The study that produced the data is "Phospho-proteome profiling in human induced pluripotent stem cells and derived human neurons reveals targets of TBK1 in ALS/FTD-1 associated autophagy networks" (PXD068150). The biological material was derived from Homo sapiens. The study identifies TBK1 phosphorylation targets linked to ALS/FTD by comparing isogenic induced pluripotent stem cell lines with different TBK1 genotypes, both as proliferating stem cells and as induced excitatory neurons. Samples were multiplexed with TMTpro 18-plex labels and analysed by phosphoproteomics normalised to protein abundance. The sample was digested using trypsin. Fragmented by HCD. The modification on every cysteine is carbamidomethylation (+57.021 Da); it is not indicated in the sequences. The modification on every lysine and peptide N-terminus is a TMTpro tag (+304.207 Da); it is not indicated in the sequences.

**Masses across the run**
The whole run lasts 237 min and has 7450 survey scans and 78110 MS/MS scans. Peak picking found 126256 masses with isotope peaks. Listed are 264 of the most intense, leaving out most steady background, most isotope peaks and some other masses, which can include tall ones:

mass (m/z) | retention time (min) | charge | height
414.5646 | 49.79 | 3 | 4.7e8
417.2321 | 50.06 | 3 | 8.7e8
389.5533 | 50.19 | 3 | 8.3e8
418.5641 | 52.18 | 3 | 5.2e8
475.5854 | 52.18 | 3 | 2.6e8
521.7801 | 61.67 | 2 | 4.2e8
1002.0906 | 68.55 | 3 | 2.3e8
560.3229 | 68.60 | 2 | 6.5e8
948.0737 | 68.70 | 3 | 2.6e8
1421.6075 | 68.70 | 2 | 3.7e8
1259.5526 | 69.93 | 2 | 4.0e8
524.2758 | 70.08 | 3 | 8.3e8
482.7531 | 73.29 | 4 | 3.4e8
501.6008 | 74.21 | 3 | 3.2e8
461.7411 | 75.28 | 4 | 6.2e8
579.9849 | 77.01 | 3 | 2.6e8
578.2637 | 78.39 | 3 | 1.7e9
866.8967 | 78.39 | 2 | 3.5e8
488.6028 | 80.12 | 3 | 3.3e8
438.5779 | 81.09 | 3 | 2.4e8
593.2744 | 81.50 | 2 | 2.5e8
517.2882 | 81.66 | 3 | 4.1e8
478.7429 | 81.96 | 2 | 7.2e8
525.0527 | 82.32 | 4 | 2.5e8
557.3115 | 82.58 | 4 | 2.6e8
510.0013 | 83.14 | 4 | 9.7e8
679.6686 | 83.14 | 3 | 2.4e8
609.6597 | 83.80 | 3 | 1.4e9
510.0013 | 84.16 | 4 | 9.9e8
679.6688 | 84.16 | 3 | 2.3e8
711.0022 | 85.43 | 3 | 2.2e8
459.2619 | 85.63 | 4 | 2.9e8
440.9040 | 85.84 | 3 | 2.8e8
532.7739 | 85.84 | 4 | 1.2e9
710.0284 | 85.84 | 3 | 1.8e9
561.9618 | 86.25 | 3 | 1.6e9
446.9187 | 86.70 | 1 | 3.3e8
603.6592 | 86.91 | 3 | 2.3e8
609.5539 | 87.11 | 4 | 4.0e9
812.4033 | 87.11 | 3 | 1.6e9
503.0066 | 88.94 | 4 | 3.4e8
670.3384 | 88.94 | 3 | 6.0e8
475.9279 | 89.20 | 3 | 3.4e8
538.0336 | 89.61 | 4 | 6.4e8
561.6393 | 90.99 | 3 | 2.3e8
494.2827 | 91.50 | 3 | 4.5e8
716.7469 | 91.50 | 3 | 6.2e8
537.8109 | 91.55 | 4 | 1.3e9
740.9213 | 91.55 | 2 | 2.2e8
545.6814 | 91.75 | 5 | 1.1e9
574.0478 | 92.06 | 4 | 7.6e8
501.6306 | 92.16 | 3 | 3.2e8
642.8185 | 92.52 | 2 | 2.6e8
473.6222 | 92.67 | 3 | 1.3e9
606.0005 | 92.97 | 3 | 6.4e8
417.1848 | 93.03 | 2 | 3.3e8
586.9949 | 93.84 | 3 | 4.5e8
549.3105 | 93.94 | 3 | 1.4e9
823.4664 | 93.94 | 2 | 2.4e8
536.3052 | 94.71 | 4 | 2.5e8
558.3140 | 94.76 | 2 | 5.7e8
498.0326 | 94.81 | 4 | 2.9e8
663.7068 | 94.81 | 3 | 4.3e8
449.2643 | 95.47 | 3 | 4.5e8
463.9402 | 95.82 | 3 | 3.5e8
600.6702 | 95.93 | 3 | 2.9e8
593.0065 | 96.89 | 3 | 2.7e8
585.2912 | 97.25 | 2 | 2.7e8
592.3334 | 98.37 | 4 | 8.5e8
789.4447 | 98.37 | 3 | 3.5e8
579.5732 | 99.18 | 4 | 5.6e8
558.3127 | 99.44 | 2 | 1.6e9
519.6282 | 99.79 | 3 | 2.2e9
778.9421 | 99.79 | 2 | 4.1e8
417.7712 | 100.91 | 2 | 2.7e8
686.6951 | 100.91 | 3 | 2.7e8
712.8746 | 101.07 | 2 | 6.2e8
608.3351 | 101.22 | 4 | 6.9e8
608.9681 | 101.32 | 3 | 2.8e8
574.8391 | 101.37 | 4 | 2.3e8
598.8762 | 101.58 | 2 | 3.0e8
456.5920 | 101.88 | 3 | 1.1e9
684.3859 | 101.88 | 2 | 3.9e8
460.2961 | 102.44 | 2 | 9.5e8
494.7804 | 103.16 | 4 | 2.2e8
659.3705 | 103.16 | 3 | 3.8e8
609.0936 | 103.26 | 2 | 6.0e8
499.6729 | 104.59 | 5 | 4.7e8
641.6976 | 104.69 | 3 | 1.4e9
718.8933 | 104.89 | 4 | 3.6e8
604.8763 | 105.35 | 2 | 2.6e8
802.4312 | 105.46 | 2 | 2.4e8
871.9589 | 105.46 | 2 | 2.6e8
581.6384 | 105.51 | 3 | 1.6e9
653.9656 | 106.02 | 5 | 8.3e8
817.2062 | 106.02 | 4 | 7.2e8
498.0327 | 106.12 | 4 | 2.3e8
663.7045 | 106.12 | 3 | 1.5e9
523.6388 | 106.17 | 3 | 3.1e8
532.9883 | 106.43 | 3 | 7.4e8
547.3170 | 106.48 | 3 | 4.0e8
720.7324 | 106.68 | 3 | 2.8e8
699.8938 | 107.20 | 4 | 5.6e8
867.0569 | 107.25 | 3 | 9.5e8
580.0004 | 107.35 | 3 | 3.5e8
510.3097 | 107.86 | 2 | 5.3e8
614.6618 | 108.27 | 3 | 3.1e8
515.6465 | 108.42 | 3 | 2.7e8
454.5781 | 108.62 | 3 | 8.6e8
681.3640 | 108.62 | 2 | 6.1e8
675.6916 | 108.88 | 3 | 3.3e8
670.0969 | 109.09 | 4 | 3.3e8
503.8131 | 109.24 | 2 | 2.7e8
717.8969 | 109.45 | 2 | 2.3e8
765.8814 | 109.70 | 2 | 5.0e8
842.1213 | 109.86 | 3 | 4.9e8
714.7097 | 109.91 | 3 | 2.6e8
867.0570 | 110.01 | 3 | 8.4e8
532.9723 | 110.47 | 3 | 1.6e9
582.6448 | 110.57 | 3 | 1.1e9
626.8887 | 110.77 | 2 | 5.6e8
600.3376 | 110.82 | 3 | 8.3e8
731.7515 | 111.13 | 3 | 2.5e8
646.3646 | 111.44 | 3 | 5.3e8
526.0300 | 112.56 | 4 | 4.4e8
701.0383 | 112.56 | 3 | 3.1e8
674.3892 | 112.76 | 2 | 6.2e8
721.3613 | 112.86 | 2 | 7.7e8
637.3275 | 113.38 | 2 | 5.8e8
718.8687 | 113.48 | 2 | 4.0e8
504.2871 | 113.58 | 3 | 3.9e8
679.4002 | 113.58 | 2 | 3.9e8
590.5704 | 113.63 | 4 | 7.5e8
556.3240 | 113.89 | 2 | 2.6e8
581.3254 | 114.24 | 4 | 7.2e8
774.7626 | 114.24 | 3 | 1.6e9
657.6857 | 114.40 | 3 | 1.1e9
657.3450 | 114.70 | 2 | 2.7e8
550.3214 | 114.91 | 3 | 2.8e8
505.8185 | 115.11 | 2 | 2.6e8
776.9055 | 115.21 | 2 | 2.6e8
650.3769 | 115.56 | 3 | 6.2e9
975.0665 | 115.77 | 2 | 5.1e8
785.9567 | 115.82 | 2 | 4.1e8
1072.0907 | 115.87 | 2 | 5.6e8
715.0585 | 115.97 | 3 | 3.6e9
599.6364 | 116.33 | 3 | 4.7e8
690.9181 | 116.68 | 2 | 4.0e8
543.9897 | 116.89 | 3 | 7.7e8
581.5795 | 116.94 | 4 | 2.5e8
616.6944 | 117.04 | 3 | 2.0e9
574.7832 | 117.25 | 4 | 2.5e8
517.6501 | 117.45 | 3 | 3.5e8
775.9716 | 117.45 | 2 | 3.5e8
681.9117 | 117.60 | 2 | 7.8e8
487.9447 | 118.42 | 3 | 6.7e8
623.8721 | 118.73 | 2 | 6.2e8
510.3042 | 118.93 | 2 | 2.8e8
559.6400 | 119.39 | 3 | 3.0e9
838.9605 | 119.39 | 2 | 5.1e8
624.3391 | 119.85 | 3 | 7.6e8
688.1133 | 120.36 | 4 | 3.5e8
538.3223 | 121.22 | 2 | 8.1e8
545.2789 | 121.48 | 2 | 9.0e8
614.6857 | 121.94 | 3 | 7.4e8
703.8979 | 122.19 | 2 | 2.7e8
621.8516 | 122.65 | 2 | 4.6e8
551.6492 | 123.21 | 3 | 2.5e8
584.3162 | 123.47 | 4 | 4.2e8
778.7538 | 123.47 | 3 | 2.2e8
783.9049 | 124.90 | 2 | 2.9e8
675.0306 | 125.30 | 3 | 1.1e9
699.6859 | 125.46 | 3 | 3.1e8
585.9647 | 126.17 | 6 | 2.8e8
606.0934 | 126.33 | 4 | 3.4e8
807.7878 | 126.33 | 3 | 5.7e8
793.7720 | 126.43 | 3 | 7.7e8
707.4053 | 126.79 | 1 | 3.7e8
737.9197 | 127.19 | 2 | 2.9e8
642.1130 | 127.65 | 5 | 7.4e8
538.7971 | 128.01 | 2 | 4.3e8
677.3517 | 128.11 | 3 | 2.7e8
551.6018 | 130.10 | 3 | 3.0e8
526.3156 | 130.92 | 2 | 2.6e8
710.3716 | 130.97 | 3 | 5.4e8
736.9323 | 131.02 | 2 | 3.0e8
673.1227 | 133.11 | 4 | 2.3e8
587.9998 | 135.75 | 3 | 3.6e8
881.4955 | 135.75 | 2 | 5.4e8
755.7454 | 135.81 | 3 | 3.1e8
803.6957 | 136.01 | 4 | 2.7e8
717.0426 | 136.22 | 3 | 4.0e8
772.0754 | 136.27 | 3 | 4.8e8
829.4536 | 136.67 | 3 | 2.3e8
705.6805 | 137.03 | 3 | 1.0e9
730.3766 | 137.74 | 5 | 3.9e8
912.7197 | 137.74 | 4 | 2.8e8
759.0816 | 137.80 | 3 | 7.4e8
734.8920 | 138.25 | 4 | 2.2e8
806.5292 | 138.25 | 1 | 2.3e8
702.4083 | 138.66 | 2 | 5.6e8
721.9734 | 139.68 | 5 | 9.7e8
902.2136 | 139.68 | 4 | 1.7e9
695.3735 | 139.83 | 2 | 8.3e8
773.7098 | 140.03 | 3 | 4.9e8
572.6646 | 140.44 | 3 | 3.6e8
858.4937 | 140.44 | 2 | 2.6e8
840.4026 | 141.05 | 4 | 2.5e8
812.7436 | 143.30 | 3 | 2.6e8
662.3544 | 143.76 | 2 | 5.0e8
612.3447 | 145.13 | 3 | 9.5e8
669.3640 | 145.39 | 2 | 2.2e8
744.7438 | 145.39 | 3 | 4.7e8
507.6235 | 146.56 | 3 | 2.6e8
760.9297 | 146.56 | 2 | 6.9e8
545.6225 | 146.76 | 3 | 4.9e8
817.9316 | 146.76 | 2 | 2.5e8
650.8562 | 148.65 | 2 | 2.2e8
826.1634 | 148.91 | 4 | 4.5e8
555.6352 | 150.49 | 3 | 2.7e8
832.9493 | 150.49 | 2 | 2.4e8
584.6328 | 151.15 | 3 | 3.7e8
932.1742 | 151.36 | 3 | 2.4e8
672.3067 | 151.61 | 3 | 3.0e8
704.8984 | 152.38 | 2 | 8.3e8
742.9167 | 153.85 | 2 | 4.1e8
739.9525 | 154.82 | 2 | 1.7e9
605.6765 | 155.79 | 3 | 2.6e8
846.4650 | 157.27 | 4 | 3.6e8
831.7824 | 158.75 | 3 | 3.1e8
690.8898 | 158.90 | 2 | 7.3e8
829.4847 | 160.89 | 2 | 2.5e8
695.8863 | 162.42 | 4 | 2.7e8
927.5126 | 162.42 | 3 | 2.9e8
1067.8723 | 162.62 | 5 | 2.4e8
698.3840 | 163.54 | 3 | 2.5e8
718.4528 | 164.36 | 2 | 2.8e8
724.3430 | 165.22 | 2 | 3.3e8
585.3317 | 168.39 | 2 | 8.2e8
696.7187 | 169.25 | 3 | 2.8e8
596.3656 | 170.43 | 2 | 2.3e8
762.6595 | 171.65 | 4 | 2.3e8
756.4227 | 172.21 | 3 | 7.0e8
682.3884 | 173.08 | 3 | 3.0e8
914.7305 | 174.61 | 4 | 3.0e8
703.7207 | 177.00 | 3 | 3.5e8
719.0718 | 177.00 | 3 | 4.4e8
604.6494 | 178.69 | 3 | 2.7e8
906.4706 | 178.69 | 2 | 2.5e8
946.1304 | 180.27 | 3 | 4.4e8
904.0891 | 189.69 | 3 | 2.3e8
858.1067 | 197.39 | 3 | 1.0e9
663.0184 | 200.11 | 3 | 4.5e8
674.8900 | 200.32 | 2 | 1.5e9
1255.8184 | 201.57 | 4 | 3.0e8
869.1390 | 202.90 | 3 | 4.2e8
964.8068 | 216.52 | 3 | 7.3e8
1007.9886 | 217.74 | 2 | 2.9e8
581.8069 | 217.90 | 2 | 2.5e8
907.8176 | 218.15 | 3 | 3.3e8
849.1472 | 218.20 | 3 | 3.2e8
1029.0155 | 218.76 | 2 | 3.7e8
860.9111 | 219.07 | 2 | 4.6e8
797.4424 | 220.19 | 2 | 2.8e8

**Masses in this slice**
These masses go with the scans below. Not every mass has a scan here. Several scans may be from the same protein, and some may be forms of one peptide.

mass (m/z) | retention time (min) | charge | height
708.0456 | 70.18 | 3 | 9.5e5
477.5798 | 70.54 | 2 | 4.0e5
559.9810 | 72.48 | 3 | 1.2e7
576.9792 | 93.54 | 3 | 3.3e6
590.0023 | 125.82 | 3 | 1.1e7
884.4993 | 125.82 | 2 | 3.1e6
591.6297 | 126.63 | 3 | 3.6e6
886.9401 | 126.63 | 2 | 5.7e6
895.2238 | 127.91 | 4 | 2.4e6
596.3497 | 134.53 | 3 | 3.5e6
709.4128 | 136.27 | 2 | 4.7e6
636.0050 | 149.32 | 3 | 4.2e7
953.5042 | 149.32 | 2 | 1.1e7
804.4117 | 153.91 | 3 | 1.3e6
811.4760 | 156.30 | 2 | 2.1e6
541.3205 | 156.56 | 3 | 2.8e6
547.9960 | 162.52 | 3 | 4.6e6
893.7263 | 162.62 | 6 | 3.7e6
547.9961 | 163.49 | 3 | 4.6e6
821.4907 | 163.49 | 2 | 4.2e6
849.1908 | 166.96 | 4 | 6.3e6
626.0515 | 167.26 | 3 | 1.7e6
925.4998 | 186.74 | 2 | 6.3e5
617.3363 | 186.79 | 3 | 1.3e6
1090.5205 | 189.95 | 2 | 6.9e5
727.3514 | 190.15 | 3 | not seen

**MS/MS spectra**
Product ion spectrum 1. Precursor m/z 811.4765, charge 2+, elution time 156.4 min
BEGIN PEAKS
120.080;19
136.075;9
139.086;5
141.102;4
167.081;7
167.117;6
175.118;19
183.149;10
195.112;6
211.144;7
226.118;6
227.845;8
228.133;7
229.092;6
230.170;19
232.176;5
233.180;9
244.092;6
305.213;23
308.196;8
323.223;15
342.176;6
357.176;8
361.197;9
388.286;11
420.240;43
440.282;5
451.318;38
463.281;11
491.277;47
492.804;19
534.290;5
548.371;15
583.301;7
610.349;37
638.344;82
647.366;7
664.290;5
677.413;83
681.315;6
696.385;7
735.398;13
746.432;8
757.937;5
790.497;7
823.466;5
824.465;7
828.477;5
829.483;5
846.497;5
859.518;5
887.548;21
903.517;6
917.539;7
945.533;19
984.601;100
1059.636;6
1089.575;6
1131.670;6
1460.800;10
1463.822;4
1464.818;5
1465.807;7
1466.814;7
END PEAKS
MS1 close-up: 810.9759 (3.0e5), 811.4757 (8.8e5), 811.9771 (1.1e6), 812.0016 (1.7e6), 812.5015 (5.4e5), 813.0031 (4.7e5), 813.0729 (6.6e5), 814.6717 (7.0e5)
Peaks accounted for: y1 451.318, y3 677.413, y4 790.497, y5 887.548, y6 984.601, y6 2+ 492.804, y7 1131.670, b1 420.240, b2 491.277, b3 638.344, b4 735.398, b6 945.533, a2 463.281, a3 610.349, a6 917.539, int PP-CO 167.117, int PL-CO 183.149, int PP 195.112, int PL 211.144, int PPL 308.196, int PPLPE 534.290, immonium F 120.080, cleaved tag 305.213
Sequence: DAFPPLPEK - very high
From: Vigilin (HDLBP, Q00341)

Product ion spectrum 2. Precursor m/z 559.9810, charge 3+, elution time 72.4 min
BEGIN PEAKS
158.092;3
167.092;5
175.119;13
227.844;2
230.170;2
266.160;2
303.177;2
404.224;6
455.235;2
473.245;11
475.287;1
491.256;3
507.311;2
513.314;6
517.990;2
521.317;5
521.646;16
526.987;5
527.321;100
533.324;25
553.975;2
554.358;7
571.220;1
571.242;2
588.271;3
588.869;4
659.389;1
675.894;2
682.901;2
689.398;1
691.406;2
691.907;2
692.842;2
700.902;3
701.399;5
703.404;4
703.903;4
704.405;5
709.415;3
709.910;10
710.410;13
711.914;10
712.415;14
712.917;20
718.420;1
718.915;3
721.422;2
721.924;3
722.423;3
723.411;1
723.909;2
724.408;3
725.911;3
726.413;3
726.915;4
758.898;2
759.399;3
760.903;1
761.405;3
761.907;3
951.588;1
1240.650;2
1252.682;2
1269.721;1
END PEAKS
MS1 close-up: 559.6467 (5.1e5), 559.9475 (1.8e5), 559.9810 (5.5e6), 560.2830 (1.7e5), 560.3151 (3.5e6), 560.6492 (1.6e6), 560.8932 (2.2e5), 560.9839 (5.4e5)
Peaks accounted for: y1 175.119, y3 303.177, y4 404.224, y5 571.220, b4 2+ 554.358, y1-NH3 158.092, y5-H3PO4 473.245, y6-H3PO4 588.271, b5-H3PO4 2+ 588.869, parent-H3PO4 3+ 527.321, parent-H2O 3+ 553.975
Sequence: KVRDS(+79.97)TGAR - very high
From: Vigilin (HDLBP, Q00341)

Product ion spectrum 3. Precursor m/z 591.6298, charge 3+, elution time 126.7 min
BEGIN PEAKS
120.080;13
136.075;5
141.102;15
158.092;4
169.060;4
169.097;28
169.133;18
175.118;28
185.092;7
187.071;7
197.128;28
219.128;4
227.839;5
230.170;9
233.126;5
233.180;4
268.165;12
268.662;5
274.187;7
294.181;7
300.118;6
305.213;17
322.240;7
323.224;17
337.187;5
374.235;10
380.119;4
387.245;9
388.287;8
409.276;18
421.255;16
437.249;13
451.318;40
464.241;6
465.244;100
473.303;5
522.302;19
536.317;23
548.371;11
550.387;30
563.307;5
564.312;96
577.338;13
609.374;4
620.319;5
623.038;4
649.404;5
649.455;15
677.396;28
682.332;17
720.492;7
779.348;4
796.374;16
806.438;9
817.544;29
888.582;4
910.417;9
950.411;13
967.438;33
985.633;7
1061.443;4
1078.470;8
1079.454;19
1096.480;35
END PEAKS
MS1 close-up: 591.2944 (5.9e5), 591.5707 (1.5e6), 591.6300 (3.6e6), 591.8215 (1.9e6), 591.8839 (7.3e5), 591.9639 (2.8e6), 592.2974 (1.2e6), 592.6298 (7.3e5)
Peaks accounted for: y1 175.118, y2 274.187, y3 421.255, y4 522.302, y5 682.332, y6 796.374, y7 910.417, y8 967.438, y9 1096.480, b1 465.244, b2 564.312, b3 677.396, b4 806.438, y1-NH3 158.092, y6-NH3 779.348, y8-NH3 950.411, y9-H2O 1078.470, y9-NH3 1079.454, a1 437.249, a2 536.317, a3 649.404, int EG-H2O 169.060, int EG 187.071, immonium F 120.080, cleaved tag 305.213
Sequence: CVIEGNNCTFVR - very high
From: Poly(A) RNA polymerase, mitochondrial (MTPAP, Q9NVV4)

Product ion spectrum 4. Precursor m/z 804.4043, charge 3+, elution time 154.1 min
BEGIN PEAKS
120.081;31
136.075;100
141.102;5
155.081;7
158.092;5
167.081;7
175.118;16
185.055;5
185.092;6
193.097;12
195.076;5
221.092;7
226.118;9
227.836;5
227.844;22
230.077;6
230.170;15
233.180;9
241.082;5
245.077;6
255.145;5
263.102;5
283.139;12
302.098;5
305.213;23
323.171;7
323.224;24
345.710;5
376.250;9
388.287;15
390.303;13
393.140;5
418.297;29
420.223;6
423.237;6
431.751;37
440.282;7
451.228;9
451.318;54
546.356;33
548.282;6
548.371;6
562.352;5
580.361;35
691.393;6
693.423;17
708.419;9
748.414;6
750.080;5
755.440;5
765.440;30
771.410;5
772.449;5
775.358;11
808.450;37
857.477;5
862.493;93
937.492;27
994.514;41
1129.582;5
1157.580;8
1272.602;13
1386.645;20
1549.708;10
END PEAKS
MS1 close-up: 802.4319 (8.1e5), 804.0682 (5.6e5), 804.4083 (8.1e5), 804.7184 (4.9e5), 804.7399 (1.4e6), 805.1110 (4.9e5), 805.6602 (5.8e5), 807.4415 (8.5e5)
Peaks accounted for: y1 451.318, y2 580.361, y3 708.419, y4 765.440, y5 862.493, y5 2+ 431.751, b1 418.297, b2 546.356, b3 693.423, b4 808.450, b5 937.492, b6 994.514, b7 1157.580, b8 1272.602, b9 1386.645, b10 1549.708, y2-H2O 562.352, y3-NH3 691.393, y3-H2O 2+ 345.710, y4-NH3 748.414, y5-NH3 2+ 423.237, a1 390.303, a7 1129.582, int PG 155.081, int GY-CO 193.097, int GY 221.092, int DN 230.077, int DE 245.077, int FD 263.102, int PGQ 283.139, int DEG 302.098, int YDN 393.140, immonium F 120.081, immonium Y 136.075, cleaved tag 305.213
Sequence: IQFDEGYDNYPGQEK - very high
From: Small ribosomal subunit protein mS31 (MRPS31, Q92665)

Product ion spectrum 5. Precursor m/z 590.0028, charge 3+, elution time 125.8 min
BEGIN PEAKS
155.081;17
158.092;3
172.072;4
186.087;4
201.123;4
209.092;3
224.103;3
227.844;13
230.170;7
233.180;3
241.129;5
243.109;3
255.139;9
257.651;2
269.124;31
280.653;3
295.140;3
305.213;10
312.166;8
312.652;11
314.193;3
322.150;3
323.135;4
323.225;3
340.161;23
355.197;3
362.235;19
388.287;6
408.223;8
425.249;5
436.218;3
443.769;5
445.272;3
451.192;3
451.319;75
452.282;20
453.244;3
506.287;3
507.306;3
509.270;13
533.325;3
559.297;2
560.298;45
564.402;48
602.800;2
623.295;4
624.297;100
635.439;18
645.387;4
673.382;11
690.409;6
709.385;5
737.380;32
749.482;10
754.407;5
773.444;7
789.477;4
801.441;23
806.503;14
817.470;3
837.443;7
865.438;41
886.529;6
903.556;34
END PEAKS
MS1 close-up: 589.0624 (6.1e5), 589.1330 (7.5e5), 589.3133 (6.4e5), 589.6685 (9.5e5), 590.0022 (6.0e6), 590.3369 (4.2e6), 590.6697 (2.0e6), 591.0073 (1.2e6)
Peaks accounted for: y1 451.319, y2 564.402, y3 635.439, y4 749.482, y5 806.503, y6 903.556, y6 2+ 452.282, b1 362.235, b2 509.270, b3 624.297, b4 737.380, b5 865.438, y5-NH3 789.477, y6-NH3 886.529, y6-NH3 2+ 443.769, b2-CH4SO 445.272, b3-CH4SO 560.298, b4-CH4SO 673.382, b5-CH4SO 801.441, a4 709.385, a5 837.443, int PG 155.081, int NA-CO 158.092, int GN 172.072, int NA 186.087, int GNA 243.109, int PGN 269.124, int PGNA 340.161, int PGNAL 453.244, cleaved tag 305.213
Sequence: GM(+15.99)DLQPGNALK - very high
From: Leucine-rich repeat-containing protein 47 (LRRC47, Q8N1G4)

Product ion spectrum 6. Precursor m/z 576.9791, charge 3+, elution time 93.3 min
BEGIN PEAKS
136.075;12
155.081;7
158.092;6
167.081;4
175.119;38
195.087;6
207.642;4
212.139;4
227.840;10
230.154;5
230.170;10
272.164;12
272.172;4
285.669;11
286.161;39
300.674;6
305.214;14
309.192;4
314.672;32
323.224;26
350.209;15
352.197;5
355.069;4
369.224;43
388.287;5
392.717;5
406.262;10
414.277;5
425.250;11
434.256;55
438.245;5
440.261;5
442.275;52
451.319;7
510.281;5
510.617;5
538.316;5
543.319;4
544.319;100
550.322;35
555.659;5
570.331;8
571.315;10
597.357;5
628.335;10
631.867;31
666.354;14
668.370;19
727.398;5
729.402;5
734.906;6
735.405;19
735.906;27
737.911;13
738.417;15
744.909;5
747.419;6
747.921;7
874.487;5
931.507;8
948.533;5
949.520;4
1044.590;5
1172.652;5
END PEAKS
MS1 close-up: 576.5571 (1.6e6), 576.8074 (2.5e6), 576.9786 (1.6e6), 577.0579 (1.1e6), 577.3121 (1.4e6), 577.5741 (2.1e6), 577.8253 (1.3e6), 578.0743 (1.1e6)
Peaks accounted for: y1 175.119, y2 272.172, y3 369.224, b1 442.275, b2 570.331, b2 2+ 285.669, b8 2+ 597.357, y1-NH3 158.092, y3-NH3 352.197, y4-H3PO4 438.245, y9-H3PO4 948.533, b9-H3PO4 2+ 631.867, a1 414.277, parent-H3PO4 3+ 544.319, cleaved tag 305.214
Sequence: HQLGPSLRS(+79.97)PPR - very high
From: Lysine-specific demethylase 2B (KDM2B, Q8NHM5)

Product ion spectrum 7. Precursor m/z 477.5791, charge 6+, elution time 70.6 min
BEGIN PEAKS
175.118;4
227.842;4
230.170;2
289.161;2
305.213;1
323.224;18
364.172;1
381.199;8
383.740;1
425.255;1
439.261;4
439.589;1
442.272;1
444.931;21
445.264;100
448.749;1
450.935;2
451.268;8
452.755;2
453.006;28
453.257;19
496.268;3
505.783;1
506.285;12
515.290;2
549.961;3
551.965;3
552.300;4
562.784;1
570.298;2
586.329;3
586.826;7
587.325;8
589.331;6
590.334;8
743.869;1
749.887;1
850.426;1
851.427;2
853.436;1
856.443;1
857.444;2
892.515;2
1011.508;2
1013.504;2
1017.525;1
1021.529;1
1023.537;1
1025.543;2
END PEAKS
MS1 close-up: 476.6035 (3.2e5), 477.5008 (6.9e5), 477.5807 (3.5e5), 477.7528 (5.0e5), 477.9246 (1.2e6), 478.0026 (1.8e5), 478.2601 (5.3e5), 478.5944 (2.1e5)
Peaks accounted for: no assignments
Sequence: unidentified

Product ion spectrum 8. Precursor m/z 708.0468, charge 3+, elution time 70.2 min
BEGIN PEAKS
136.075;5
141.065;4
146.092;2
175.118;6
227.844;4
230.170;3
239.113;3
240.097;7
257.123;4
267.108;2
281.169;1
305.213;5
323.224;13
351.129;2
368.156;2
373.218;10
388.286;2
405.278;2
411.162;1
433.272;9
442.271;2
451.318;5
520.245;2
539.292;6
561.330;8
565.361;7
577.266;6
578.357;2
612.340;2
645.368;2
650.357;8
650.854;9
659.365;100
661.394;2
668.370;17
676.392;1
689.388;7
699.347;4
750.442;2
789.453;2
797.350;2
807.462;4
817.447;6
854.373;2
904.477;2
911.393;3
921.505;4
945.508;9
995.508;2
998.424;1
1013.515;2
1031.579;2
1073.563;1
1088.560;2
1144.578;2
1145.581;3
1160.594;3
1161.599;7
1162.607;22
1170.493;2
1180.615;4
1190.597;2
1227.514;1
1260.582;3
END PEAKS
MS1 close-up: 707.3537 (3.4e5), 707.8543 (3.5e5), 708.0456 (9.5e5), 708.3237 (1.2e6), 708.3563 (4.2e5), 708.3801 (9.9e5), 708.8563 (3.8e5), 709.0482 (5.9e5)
Peaks accounted for: y1 451.318, y2 565.361, y4 750.442, y5 807.462, y6 921.505, b1 433.272, b2 561.330, b3 689.388, b4 817.447, b5 945.508, b6 1073.563, y3-NH3 676.392, y6-NH3 904.477, y8-NH3 1160.594, a1 405.278, a3 661.394, a4 789.453, cleaved tag 305.213
Sequence: QQQQQQQNGGQNK - very high
From: Homeobox protein OTX2 (OTX2, P32243)

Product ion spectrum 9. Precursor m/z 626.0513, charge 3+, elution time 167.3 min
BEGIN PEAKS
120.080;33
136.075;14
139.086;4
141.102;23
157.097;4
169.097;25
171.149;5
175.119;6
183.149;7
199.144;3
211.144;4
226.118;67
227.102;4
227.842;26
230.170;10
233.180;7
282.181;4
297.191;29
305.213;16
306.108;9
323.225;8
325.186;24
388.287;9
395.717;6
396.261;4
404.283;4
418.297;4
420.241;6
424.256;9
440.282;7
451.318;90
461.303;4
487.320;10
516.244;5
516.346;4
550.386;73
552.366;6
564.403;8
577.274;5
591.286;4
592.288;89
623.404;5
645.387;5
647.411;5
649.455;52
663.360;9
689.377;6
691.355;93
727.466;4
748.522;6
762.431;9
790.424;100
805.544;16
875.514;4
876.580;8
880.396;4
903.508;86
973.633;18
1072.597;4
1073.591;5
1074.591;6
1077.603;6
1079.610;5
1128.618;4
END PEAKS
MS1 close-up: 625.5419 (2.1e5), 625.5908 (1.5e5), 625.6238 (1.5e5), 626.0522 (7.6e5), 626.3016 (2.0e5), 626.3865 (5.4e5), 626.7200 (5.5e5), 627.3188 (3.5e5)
Peaks accounted for: y1 451.318, y2 550.386, y3 649.455, y4 748.522, y5 805.544, y6 876.580, y7 973.633, y7 2+ 487.320, b1 420.241, b3 592.288, b4 691.355, b5 790.424, b6 903.508, b9 1128.618, a4 663.360, a5 762.431, a6 875.514, int PA-CO 141.102, int GV 157.097, int PA 169.097, int VV-CO 171.149, int LP-CO 183.149, int VV 199.144, int LP 211.144, int PAG 226.118, int LPA 282.181, int PAGV 325.186, int PAGVV 424.256, cleaved tag 305.213
Sequence: DGDVVLPAGVVVK - very high
From: Smad nuclear-interacting protein 1 (SNIP1, Q8TAD8)

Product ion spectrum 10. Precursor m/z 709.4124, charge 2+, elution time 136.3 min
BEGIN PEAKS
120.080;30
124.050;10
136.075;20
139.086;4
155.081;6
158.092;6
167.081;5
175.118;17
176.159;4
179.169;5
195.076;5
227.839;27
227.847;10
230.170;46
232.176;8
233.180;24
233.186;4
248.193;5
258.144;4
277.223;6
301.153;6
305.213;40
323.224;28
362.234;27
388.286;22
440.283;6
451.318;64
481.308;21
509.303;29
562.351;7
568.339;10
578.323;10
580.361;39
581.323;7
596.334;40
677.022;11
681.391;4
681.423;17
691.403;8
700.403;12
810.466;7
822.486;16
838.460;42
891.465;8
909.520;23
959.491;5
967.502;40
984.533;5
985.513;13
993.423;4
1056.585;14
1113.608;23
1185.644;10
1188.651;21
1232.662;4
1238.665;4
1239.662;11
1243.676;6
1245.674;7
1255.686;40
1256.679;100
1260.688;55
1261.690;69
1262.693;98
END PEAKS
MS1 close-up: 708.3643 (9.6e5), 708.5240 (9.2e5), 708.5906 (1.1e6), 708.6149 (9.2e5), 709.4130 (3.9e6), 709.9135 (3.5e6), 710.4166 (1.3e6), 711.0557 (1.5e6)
Peaks accounted for: y1 451.318, y2 580.361, y4 822.486, y5 909.520, y6 1056.585, b1 362.234, b2 509.303, b3 596.334, b5 838.460, b6 967.502, y2-H2O 562.351, b3-H2O 578.323, b4-H2O 691.403, a2 481.308, a3 568.339, a5 810.466, parent-H2O 2+ 700.403, immonium F 120.080, cleaved tag 305.213
Sequence: GFSLEEK - very high
From: Lysine-specific demethylase 2B (KDM2B, Q8NHM5)

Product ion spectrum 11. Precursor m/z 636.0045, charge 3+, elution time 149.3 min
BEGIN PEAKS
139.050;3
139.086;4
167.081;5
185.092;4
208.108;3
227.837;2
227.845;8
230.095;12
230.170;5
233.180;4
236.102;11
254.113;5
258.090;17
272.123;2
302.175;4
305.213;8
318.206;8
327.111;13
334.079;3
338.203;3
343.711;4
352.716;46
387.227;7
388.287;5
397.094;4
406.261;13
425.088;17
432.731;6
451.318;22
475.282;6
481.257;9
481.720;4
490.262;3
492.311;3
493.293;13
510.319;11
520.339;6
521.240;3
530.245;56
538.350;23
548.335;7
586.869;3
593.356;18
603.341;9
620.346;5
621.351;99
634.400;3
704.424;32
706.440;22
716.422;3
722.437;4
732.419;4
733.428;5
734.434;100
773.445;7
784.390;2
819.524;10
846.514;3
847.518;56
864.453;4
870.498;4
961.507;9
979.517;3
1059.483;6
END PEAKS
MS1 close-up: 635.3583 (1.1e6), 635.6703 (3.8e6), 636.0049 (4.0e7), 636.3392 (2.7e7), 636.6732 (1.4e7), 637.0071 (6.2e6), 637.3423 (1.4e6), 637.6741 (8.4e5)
Peaks accounted for: y1 451.318, y2 538.350, y3 2+ 318.206, y5 2+ 481.720, y6 1059.483, y6 2+ 530.245, b1 406.261, b2 493.293, b3 621.351, b4 734.434, b5 847.518, y2-H2O 520.339, y4-H3PO4 704.424, y4-H2O 784.390, y4-H3PO4 2+ 352.716, y5-H3PO4 864.453, y5-H3PO4 2+ 432.731, y6-H3PO4 961.507, y6-H3PO4 2+ 481.257, y6-H2O 2+ 521.240, b2-H2O 475.282, b4-H2O 716.422, a3 593.356, a4 706.440, a5 819.524, parent-H3PO4 3+ 603.341, int PS-H2O 167.081, int PS 185.092, int PC-CO 230.095, int PC 258.090, int PCS(+79.97) 425.088, cleaved tag 305.213
Sequence: TSQLLPCS(+79.97)PSK - very high
From: PR domain zinc finger protein 14 (PRDM14, Q9GZV8)

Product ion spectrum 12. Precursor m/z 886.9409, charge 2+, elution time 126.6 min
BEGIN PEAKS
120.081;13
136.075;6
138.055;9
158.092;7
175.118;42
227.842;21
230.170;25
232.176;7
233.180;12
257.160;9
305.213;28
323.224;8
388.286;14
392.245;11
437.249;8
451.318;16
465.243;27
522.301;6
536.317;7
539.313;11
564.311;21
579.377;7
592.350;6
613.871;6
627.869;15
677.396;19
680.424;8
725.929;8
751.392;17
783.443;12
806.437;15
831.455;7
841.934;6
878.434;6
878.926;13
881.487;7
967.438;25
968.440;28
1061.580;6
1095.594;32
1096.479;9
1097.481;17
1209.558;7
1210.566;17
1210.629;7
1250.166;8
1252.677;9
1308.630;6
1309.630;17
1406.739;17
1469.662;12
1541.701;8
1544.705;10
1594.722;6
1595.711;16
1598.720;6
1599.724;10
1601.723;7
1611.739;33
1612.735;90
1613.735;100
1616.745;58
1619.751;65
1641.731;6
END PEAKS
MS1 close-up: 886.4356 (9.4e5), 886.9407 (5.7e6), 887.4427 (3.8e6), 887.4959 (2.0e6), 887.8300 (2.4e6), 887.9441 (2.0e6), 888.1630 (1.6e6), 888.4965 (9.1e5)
The same neutral mass as scan 3, at another charge and at about the same time. Shared peaks include that scan's b1, b2, b3, b4, y1, y4, y8 and y9.
Peaks accounted for: y1 175.118, y4 522.301, y8 967.438, y9 1096.479, y10 1209.558, y11 1308.630, b1 465.243, b2 564.311, b3 677.396, b4 806.437, y1-NH3 158.092, y2-NH3 257.160, a1 437.249, a2 536.317, immonium F 120.081, cleaved tag 305.213, y8 iso1 968.440
Sequence: CVIEGNNCTFVR - very high
From: Poly(A) RNA polymerase, mitochondrial (MTPAP, Q9NVV4)

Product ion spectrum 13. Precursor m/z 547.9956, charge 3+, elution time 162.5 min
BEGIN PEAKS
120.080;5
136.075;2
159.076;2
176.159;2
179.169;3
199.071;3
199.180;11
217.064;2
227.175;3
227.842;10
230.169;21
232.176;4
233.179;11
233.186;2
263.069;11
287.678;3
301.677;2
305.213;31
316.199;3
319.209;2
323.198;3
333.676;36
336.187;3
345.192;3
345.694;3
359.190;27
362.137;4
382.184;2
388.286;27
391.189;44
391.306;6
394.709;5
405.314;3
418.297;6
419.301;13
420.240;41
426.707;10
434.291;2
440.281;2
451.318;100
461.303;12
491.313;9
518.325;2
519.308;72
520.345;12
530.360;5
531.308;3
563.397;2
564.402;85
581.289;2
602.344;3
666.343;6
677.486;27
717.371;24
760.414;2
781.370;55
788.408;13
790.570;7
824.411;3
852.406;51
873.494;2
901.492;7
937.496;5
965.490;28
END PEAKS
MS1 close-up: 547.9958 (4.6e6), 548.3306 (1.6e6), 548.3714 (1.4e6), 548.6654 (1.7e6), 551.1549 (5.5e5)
Peaks accounted for: y1 451.318, y2 564.402, y3 677.486, y4 790.570, b1 420.240, b2 519.308, b3 666.343, b4 781.370, b5 852.406, b6 965.490, y1-NH3 434.291, b3-CH4SO 602.344, b4-CH4SO 717.371, b5-CH4SO 788.408, b6-CH4SO 901.492, a2 491.313, a5 824.411, a6 937.496, int LI-CO 199.180, int LI 227.175, int M(+15.99)D 263.069, int VM(+15.99)D 362.137, cleaved tag 305.213
Sequence: DVM(+15.99)DALILK - very high
From: Leucine-rich repeat-containing protein 47 (LRRC47, Q8N1G4)

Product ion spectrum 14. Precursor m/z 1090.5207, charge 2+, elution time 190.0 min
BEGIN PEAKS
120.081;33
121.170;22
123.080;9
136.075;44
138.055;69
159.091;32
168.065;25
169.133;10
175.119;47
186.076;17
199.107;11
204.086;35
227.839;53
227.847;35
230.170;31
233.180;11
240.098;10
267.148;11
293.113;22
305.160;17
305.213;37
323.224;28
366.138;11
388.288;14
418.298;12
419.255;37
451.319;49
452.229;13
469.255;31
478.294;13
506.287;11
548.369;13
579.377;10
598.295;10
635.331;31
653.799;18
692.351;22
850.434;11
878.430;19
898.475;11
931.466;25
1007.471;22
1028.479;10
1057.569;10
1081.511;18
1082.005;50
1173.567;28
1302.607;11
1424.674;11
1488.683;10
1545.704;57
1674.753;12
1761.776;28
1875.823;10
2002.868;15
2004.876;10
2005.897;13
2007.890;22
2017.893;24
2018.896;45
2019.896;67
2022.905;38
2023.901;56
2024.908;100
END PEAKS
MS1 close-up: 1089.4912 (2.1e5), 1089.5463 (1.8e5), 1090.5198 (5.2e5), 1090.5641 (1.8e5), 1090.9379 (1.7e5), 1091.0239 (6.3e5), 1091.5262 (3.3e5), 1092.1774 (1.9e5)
Peaks accounted for: y1 175.119, y3 469.255, y4 598.295, y7 931.466, y9 1173.567, y10 1302.607, y11 1488.683, y12 1545.704, y13 1674.753, y14 1761.776, b1 419.255, b2 506.287, b3 635.331, b4 692.351, b5 878.430, b6 1007.471, y2-NH3 305.160, y3-NH3 452.229, y8-NH3 1028.479, a2 478.294, a5 850.434, parent-H2O 2+ 1081.511, parent-NH3 2+ 1082.005, immonium F 120.081, immonium Y 136.075, immonium W 159.091, cleaved tag 305.213
Sequence: NSEGWEQNGLYEFFR - very high
From: Calcium homeostasis endoplasmic reticulum protein (CHERP, Q8IWX8)

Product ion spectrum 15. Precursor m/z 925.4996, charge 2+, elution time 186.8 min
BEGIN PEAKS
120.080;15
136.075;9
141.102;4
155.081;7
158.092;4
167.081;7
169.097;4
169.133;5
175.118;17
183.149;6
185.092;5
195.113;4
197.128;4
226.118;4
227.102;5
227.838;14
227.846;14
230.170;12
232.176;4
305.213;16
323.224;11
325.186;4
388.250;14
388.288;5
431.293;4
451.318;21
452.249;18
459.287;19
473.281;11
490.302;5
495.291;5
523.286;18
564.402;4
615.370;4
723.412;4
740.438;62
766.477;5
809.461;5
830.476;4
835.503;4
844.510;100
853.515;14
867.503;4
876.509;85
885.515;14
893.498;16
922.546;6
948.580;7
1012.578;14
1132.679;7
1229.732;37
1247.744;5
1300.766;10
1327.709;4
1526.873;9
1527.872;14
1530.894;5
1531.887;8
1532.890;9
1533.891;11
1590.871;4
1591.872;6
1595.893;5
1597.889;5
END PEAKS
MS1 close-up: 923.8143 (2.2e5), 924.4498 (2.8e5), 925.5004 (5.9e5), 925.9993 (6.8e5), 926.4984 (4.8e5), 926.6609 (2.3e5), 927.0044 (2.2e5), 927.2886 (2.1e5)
Peaks accounted for: y1 175.118, y4 473.281, y7 740.438, y12 1327.709, b1 452.249, b2 523.286, b5 830.476, y1-NH3 158.092, y7-NH3 723.412, y8-H3PO4 809.461, y9-H3PO4 922.546, y11-H3PO4 1132.679, y12-H3PO4 1229.732, y12-H3PO4 2+ 615.370, y13-H3PO4 1300.766, b2-CH4SO 459.287, b5-CH4SO 766.477, b7-H3PO4 1012.578, a2 495.291, parent-H3PO4 2+ 876.509, parent-CH4SO 2+ 893.498, int AP-CO 141.102, int PG 155.081, int AP 169.097, int PP 195.113, int PGLG 325.186, cleaved tag 305.213
Sequence: M(+15.99)APPLLS(+79.97)PGLGLQR - very high
From: PR domain zinc finger protein 14 (PRDM14, Q9GZV8)

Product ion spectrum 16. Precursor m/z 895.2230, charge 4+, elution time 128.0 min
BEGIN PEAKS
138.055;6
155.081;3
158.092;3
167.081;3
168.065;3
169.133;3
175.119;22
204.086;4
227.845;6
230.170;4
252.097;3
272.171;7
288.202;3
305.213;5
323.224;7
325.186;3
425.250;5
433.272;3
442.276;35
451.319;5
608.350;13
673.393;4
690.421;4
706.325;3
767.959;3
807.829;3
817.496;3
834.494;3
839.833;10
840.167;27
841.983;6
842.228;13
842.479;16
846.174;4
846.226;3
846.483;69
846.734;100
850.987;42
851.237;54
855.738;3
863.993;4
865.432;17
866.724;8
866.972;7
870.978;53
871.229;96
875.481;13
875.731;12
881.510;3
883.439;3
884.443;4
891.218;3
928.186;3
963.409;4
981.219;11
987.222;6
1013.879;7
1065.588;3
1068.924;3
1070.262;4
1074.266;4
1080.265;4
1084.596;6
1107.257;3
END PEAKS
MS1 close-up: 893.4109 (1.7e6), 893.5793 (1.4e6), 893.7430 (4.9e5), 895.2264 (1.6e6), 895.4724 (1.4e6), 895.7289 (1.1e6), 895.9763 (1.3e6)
Peaks accounted for: y1 175.119, y2 288.202, y4 442.276, y6 706.325, y8 963.409, b1 433.272, b3 690.421, b11 2+ 767.959, y1-NH3 158.092, y4-NH3 425.250, y6-H3PO4 608.350, y8-H3PO4 865.432, b3-NH3 673.393, cleaved tag 305.213
Sequence: QTRPVQPVAPRPEALAKS(+79.97)PCPS(+79.97)PGIR - high
From: Guanine nucleotide exchange factor DBS (MCF2L, O15068)

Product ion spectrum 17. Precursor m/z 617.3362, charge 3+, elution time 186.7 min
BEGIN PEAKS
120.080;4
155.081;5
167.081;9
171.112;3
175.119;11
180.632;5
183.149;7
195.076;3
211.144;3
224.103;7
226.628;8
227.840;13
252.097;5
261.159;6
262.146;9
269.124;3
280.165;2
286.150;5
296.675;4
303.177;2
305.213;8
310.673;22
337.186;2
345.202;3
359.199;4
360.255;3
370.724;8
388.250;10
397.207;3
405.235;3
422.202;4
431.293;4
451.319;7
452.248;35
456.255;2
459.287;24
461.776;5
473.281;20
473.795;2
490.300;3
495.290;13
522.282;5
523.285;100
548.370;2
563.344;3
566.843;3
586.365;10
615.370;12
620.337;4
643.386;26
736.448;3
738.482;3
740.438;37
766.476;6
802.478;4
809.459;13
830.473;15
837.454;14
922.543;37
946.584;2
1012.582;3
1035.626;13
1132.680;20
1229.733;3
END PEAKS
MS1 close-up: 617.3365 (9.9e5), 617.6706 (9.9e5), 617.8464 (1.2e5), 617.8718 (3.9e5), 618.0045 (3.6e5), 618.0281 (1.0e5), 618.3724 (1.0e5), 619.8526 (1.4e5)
Same neutral mass as scan 15, in a different charge state and at about the same time. Recurring here: scan 15's b1, b2, b5, y1, y4 and y7.
Peaks accounted for: y1 175.119, y2 303.177, y4 473.281, y5 586.365, y6 643.386, y7 740.438, y7 2+ 370.724, b1 452.248, b2 523.285, b3 620.337, b5 830.473, y2-NH3 286.150, y4-NH3 456.255, y8-H3PO4 809.459, y8-H3PO4 2+ 405.235, y9-H3PO4 922.543, y9-H3PO4 2+ 461.776, y10-H3PO4 1035.626, y11-H3PO4 1132.680, y11-H3PO4 2+ 566.843, y12-H3PO4 1229.733, y12-H3PO4 2+ 615.370, b2-CH4SO 459.287, b5-CH4SO 766.476, b7-H3PO4 1012.582, a2 495.290, a5 802.478, int PG 155.081, int GL 171.112, int PL-CO 183.149, int PL 211.144, cleaved tag 305.213
Sequence: M(+15.99)APPLLS(+79.97)PGLGLQR - very high
From: PR domain zinc finger protein 14 (PRDM14, Q9GZV8)

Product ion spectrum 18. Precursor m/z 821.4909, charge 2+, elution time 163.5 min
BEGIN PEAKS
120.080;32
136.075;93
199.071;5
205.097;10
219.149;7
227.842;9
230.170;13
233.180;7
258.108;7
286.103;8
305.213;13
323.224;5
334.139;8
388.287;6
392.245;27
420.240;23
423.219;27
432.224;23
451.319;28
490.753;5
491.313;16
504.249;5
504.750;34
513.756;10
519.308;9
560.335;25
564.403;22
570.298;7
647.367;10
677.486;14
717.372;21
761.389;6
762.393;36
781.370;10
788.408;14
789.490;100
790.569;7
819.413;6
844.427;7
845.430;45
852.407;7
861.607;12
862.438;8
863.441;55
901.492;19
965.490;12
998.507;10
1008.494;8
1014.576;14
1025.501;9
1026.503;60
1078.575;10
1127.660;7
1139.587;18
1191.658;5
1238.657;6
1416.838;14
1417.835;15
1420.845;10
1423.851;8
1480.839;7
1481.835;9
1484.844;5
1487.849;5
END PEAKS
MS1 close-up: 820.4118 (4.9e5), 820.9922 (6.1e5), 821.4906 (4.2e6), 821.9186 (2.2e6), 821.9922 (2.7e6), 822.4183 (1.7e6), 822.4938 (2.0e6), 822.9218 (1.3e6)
The same neutral mass as scan 13, at another charge. The peaks in common include that scan's b2, b4, b5, b6, y1, y2, y3 and y4.
Peaks accounted for: y1 451.319, y2 564.403, y3 677.486, y4 790.569, y5 861.607, b1 420.240, b2 519.308, b4 781.370, b5 852.407, b6 965.490, b7 1078.575, b8 1191.658, b4-CH4SO 717.372, b5-CH4SO 788.408, b6-CH4SO 901.492, b7-CH4SO 1014.576, b8-CH4SO 1127.660, a1 392.245, a2 491.313, parent-CH4SO 2+ 789.490, cleaved tag 305.213
Sequence: DVM(+15.99)DALILK - very high
From: Leucine-rich repeat-containing protein 47 (LRRC47, Q8N1G4)

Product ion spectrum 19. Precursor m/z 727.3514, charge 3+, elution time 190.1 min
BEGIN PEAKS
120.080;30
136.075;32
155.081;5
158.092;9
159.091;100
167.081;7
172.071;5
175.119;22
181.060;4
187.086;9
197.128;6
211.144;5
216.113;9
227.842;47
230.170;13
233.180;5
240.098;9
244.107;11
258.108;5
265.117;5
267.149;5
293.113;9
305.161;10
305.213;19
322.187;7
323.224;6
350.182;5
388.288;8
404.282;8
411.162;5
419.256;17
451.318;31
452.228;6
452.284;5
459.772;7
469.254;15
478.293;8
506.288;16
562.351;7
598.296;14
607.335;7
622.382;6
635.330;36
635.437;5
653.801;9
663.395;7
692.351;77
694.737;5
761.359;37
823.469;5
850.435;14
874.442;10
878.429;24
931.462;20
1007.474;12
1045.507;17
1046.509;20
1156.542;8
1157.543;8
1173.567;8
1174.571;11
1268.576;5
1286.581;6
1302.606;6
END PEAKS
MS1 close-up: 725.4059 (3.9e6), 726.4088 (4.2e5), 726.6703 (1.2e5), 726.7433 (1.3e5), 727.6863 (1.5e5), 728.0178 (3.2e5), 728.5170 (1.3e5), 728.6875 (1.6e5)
Same neutral mass as scan 14, at another charge and at about the same time. Recurring here: that scan's b5, b6, y1, y3, y4, y7, y9 and y10.
Peaks accounted for: y1 175.119, y2 322.187, y3 469.254, y4 598.296, y5 761.359, y6 874.442, y7 931.462, y8 1045.507, y9 1173.567, y10 1302.606, b1 419.256, b2 506.288, b3 635.330, b4 692.351, b5 878.429, b6 1007.474, y1-NH3 158.092, y2-NH3 305.161, y3-NH3 452.228, y9-NH3 1156.542, a2 478.293, a3 607.335, a5 850.435, int NG 172.071, int GW-CO 216.113, int EQ-H2O 240.098, int GW 244.107, int EQ 258.108, int YE-CO 265.117, int YE 293.113, immonium F 120.080, immonium Y 136.075, immonium W 159.091, cleaved tag 305.213, y8 iso1 1046.509, y9-NH3 iso1 1157.543, y9 iso1 1174.571
Sequence: NSEGWEQNGLYEFFR - very high
From: Calcium homeostasis endoplasmic reticulum protein (CHERP, Q8IWX8)

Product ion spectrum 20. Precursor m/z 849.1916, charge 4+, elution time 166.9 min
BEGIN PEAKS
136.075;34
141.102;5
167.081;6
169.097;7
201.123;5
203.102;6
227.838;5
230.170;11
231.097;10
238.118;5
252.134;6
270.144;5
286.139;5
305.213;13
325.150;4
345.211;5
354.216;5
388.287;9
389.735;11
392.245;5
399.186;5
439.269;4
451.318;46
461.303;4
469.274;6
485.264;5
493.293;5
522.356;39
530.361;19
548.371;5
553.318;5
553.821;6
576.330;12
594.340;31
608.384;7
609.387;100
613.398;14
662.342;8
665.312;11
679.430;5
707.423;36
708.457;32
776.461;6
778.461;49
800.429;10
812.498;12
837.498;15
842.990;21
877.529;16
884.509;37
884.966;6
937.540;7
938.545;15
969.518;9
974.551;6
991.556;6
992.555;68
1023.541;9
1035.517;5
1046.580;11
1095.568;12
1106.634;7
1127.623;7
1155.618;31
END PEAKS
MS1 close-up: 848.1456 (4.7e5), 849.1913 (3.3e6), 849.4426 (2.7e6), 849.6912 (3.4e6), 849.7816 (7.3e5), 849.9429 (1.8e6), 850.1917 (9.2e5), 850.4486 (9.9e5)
Peaks accounted for: y1 451.318, y2 522.356, y3 609.387, y4 708.457, y5 837.498, y6 938.545, y8 1106.634, y8 2+ 553.821, b1 392.245, b2 493.293, b3 594.340, b4 707.423, b5 778.461, b6 877.529, b7 992.555, b8 1155.618, b10 2+ 842.990, b3-H2O 576.330, b7-H2O 974.551, b11-H3PO4 2+ 884.509, b13-H2O 2+ 1023.541, b15-H3PO4 2+ 1095.568, a4 679.430, a8 1127.623, int PA-CO 141.102, int PA 169.097, int TT 203.102, int TE 231.097, int PAT-H2O 252.134, int PAT 270.144, int AVD 286.139, int PATE 399.186, int PK 530.361, immonium Y 136.075, cleaved tag 305.213
Sequence: STTLAVDYPKT(+79.97)PTGS(+79.97)PATEVSAK - moderate; alternatively STTLAVDYPKT(+79.97)PT(+79.97)GSPATEVSAK - very low
The peaks do not settle the modification site.
From: Lysine-specific demethylase 2B (KDM2B, Q8NHM5)

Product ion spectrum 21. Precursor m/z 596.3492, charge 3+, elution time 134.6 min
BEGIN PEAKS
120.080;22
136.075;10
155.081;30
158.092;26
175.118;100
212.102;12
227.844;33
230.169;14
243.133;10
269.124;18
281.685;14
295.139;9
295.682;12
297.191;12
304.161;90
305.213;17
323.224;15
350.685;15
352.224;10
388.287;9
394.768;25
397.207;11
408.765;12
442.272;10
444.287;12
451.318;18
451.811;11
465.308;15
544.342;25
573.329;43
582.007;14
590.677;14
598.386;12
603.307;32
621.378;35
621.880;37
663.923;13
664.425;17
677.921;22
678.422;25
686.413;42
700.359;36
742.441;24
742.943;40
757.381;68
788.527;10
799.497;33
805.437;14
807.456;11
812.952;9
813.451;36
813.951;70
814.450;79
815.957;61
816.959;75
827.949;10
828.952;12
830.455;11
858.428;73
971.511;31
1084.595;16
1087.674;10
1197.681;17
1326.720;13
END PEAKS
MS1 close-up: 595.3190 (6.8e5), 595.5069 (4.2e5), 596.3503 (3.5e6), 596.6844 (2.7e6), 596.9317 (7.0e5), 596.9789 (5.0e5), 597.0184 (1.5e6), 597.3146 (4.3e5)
Peaks accounted for: y1 175.118, y2 304.161, y5 603.307, y6 700.359, y6 2+ 350.685, y7 757.381, y8 858.428, y9 971.511, y10 1084.595, y11 1197.681, y12 1326.720, b2 2+ 295.682, b3 2+ 352.224, b4 2+ 408.765, b5 2+ 465.308, b7 1087.674, b7 2+ 544.342, b9 2+ 621.378, b10 2+ 677.921, b11 2+ 742.441, y1-NH3 158.092, b2-NH3 573.329, b3-NH3 686.413, b4-NH3 799.497, parent-NH3 3+ 590.677, int GP 155.081, int GPG 212.102, int EL 243.133, int PGLE 397.207, cleaved tag 305.213, b9 2+ iso1 621.880, b10 2+ iso1 678.422, b11 2+ iso1 742.943
Sequence: RELLLTGPGLEER - very high
From: Leucine-rich repeat-containing protein 47 (LRRC47, Q8N1G4)

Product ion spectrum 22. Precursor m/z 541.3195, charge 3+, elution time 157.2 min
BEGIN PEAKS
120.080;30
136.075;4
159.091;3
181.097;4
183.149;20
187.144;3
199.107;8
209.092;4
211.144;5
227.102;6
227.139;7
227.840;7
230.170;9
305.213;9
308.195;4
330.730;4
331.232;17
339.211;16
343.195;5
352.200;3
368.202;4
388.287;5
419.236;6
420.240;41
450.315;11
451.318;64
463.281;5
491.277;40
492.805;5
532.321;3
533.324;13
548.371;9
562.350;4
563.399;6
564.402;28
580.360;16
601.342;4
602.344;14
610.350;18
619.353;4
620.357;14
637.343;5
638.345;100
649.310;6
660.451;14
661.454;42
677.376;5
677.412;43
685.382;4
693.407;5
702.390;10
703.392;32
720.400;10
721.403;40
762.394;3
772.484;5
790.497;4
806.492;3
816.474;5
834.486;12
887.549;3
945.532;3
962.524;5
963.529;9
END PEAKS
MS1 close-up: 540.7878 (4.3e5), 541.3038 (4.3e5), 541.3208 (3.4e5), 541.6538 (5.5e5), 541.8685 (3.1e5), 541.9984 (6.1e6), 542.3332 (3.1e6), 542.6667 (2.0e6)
The same neutral mass as scan 1, in a different charge state. The peaks in common include scan 1's b2, b3, b6, y1, y3, y4, y5 and y6 2+.
Peaks accounted for: y1 451.318, y2 580.360, y3 677.412, y3 2+ 339.211, y4 790.497, y5 887.549, y6 2+ 492.805, b1 420.240, b2 491.277, b3 638.345, b6 945.532, y2-H2O 562.350, y4-H2O 772.484, a2 463.281, a3 610.350, int PL-CO 183.149, int PE-CO 199.107, int PE-H2O 209.092, int PL 211.144, int PE 227.102, int PPL 308.195, immonium F 120.080, cleaved tag 305.213
Sequence: DAFPPLPEK - very high
From: Vigilin (HDLBP, Q00341)
Likely interfering peptide: DLSTIEPLK [z=3] - b2 533.324, y2 564.402, b3 620.357, y3 661.454, b4 721.403, b5 834.486, b6 963.529

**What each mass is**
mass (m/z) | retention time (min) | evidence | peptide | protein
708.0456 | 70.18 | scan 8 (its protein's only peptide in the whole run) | QQQQQQQNGGQNK | OTX2 (rests on one peptide)
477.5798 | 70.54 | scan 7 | not assigned | -
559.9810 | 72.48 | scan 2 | KVRDS(+79.97)TGAR | HDLBP
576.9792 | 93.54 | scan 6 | HQLGPSLRS(+79.97)PPR | KDM2B
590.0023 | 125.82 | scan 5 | GM(+15.99)DLQPGNALK | LRRC47
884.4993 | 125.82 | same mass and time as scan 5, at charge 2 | GM(+15.99)DLQPGNALK | LRRC47
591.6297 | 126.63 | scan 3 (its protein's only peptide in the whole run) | CVIEGNNCTFVR | MTPAP (rests on one peptide)
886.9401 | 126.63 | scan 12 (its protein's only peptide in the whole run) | CVIEGNNCTFVR | MTPAP (rests on one peptide)
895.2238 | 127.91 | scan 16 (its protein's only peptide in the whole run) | QTRPVQPVAPRPEALAKS(+79.97)PCPS(+79.97)PGIR | MCF2L (rests on one peptide)
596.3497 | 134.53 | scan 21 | RELLLTGPGLEER | LRRC47
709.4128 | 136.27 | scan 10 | GFSLEEK | KDM2B
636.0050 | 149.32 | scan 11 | TSQLLPCS(+79.97)PSK | PRDM14
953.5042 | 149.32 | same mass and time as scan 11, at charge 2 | TSQLLPCS(+79.97)PSK | PRDM14
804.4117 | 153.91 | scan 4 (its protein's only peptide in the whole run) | IQFDEGYDNYPGQEK | MRPS31 (rests on one peptide)
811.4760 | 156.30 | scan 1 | DAFPPLPEK | HDLBP
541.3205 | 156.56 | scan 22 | DAFPPLPEK | HDLBP
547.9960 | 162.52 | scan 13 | DVM(+15.99)DALILK | LRRC47
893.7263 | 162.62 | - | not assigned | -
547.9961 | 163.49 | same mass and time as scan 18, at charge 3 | DVM(+15.99)DALILK | LRRC47
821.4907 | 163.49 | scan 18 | DVM(+15.99)DALILK | LRRC47
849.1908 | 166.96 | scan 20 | STTLAVDYPKT(+79.97)PTGS(+79.97)PATEVSAK (site uncertain) | KDM2B
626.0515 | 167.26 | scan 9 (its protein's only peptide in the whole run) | DGDVVLPAGVVVK | SNIP1 (rests on one peptide)
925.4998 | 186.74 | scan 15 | M(+15.99)APPLLS(+79.97)PGLGLQR | PRDM14
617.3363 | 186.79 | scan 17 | M(+15.99)APPLLS(+79.97)PGLGLQR | PRDM14
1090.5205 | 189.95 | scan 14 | NSEGWEQNGLYEFFR | CHERP
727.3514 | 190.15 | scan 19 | NSEGWEQNGLYEFFR | CHERP

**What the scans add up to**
- Scans 1, 2 and 22: 2 peptides of Vigilin (HDLBP, Q00341). These scans cover residues 42-50 and 752-760 of its 1268 residues.
- Scans 5, 13, 18 and 21: 3 peptides of Leucine-rich repeat-containing protein 47 (LRRC47, Q8N1G4). These scans cover residues 22-34, 343-353 and 494-502 of its 583 residues.
- Scans 6, 10 and 20: 3 peptides of Lysine-specific demethylase 2B (KDM2B, Q8NHM5). These scans cover residues 67-73, 483-505 and 1010-1021 of its 1336 residues.
- Scans 11, 15 and 17: 2 peptides of PR domain zinc finger protein 14 (PRDM14, Q9GZV8). These scans cover residues 73-86 and 166-176 of its 571 residues.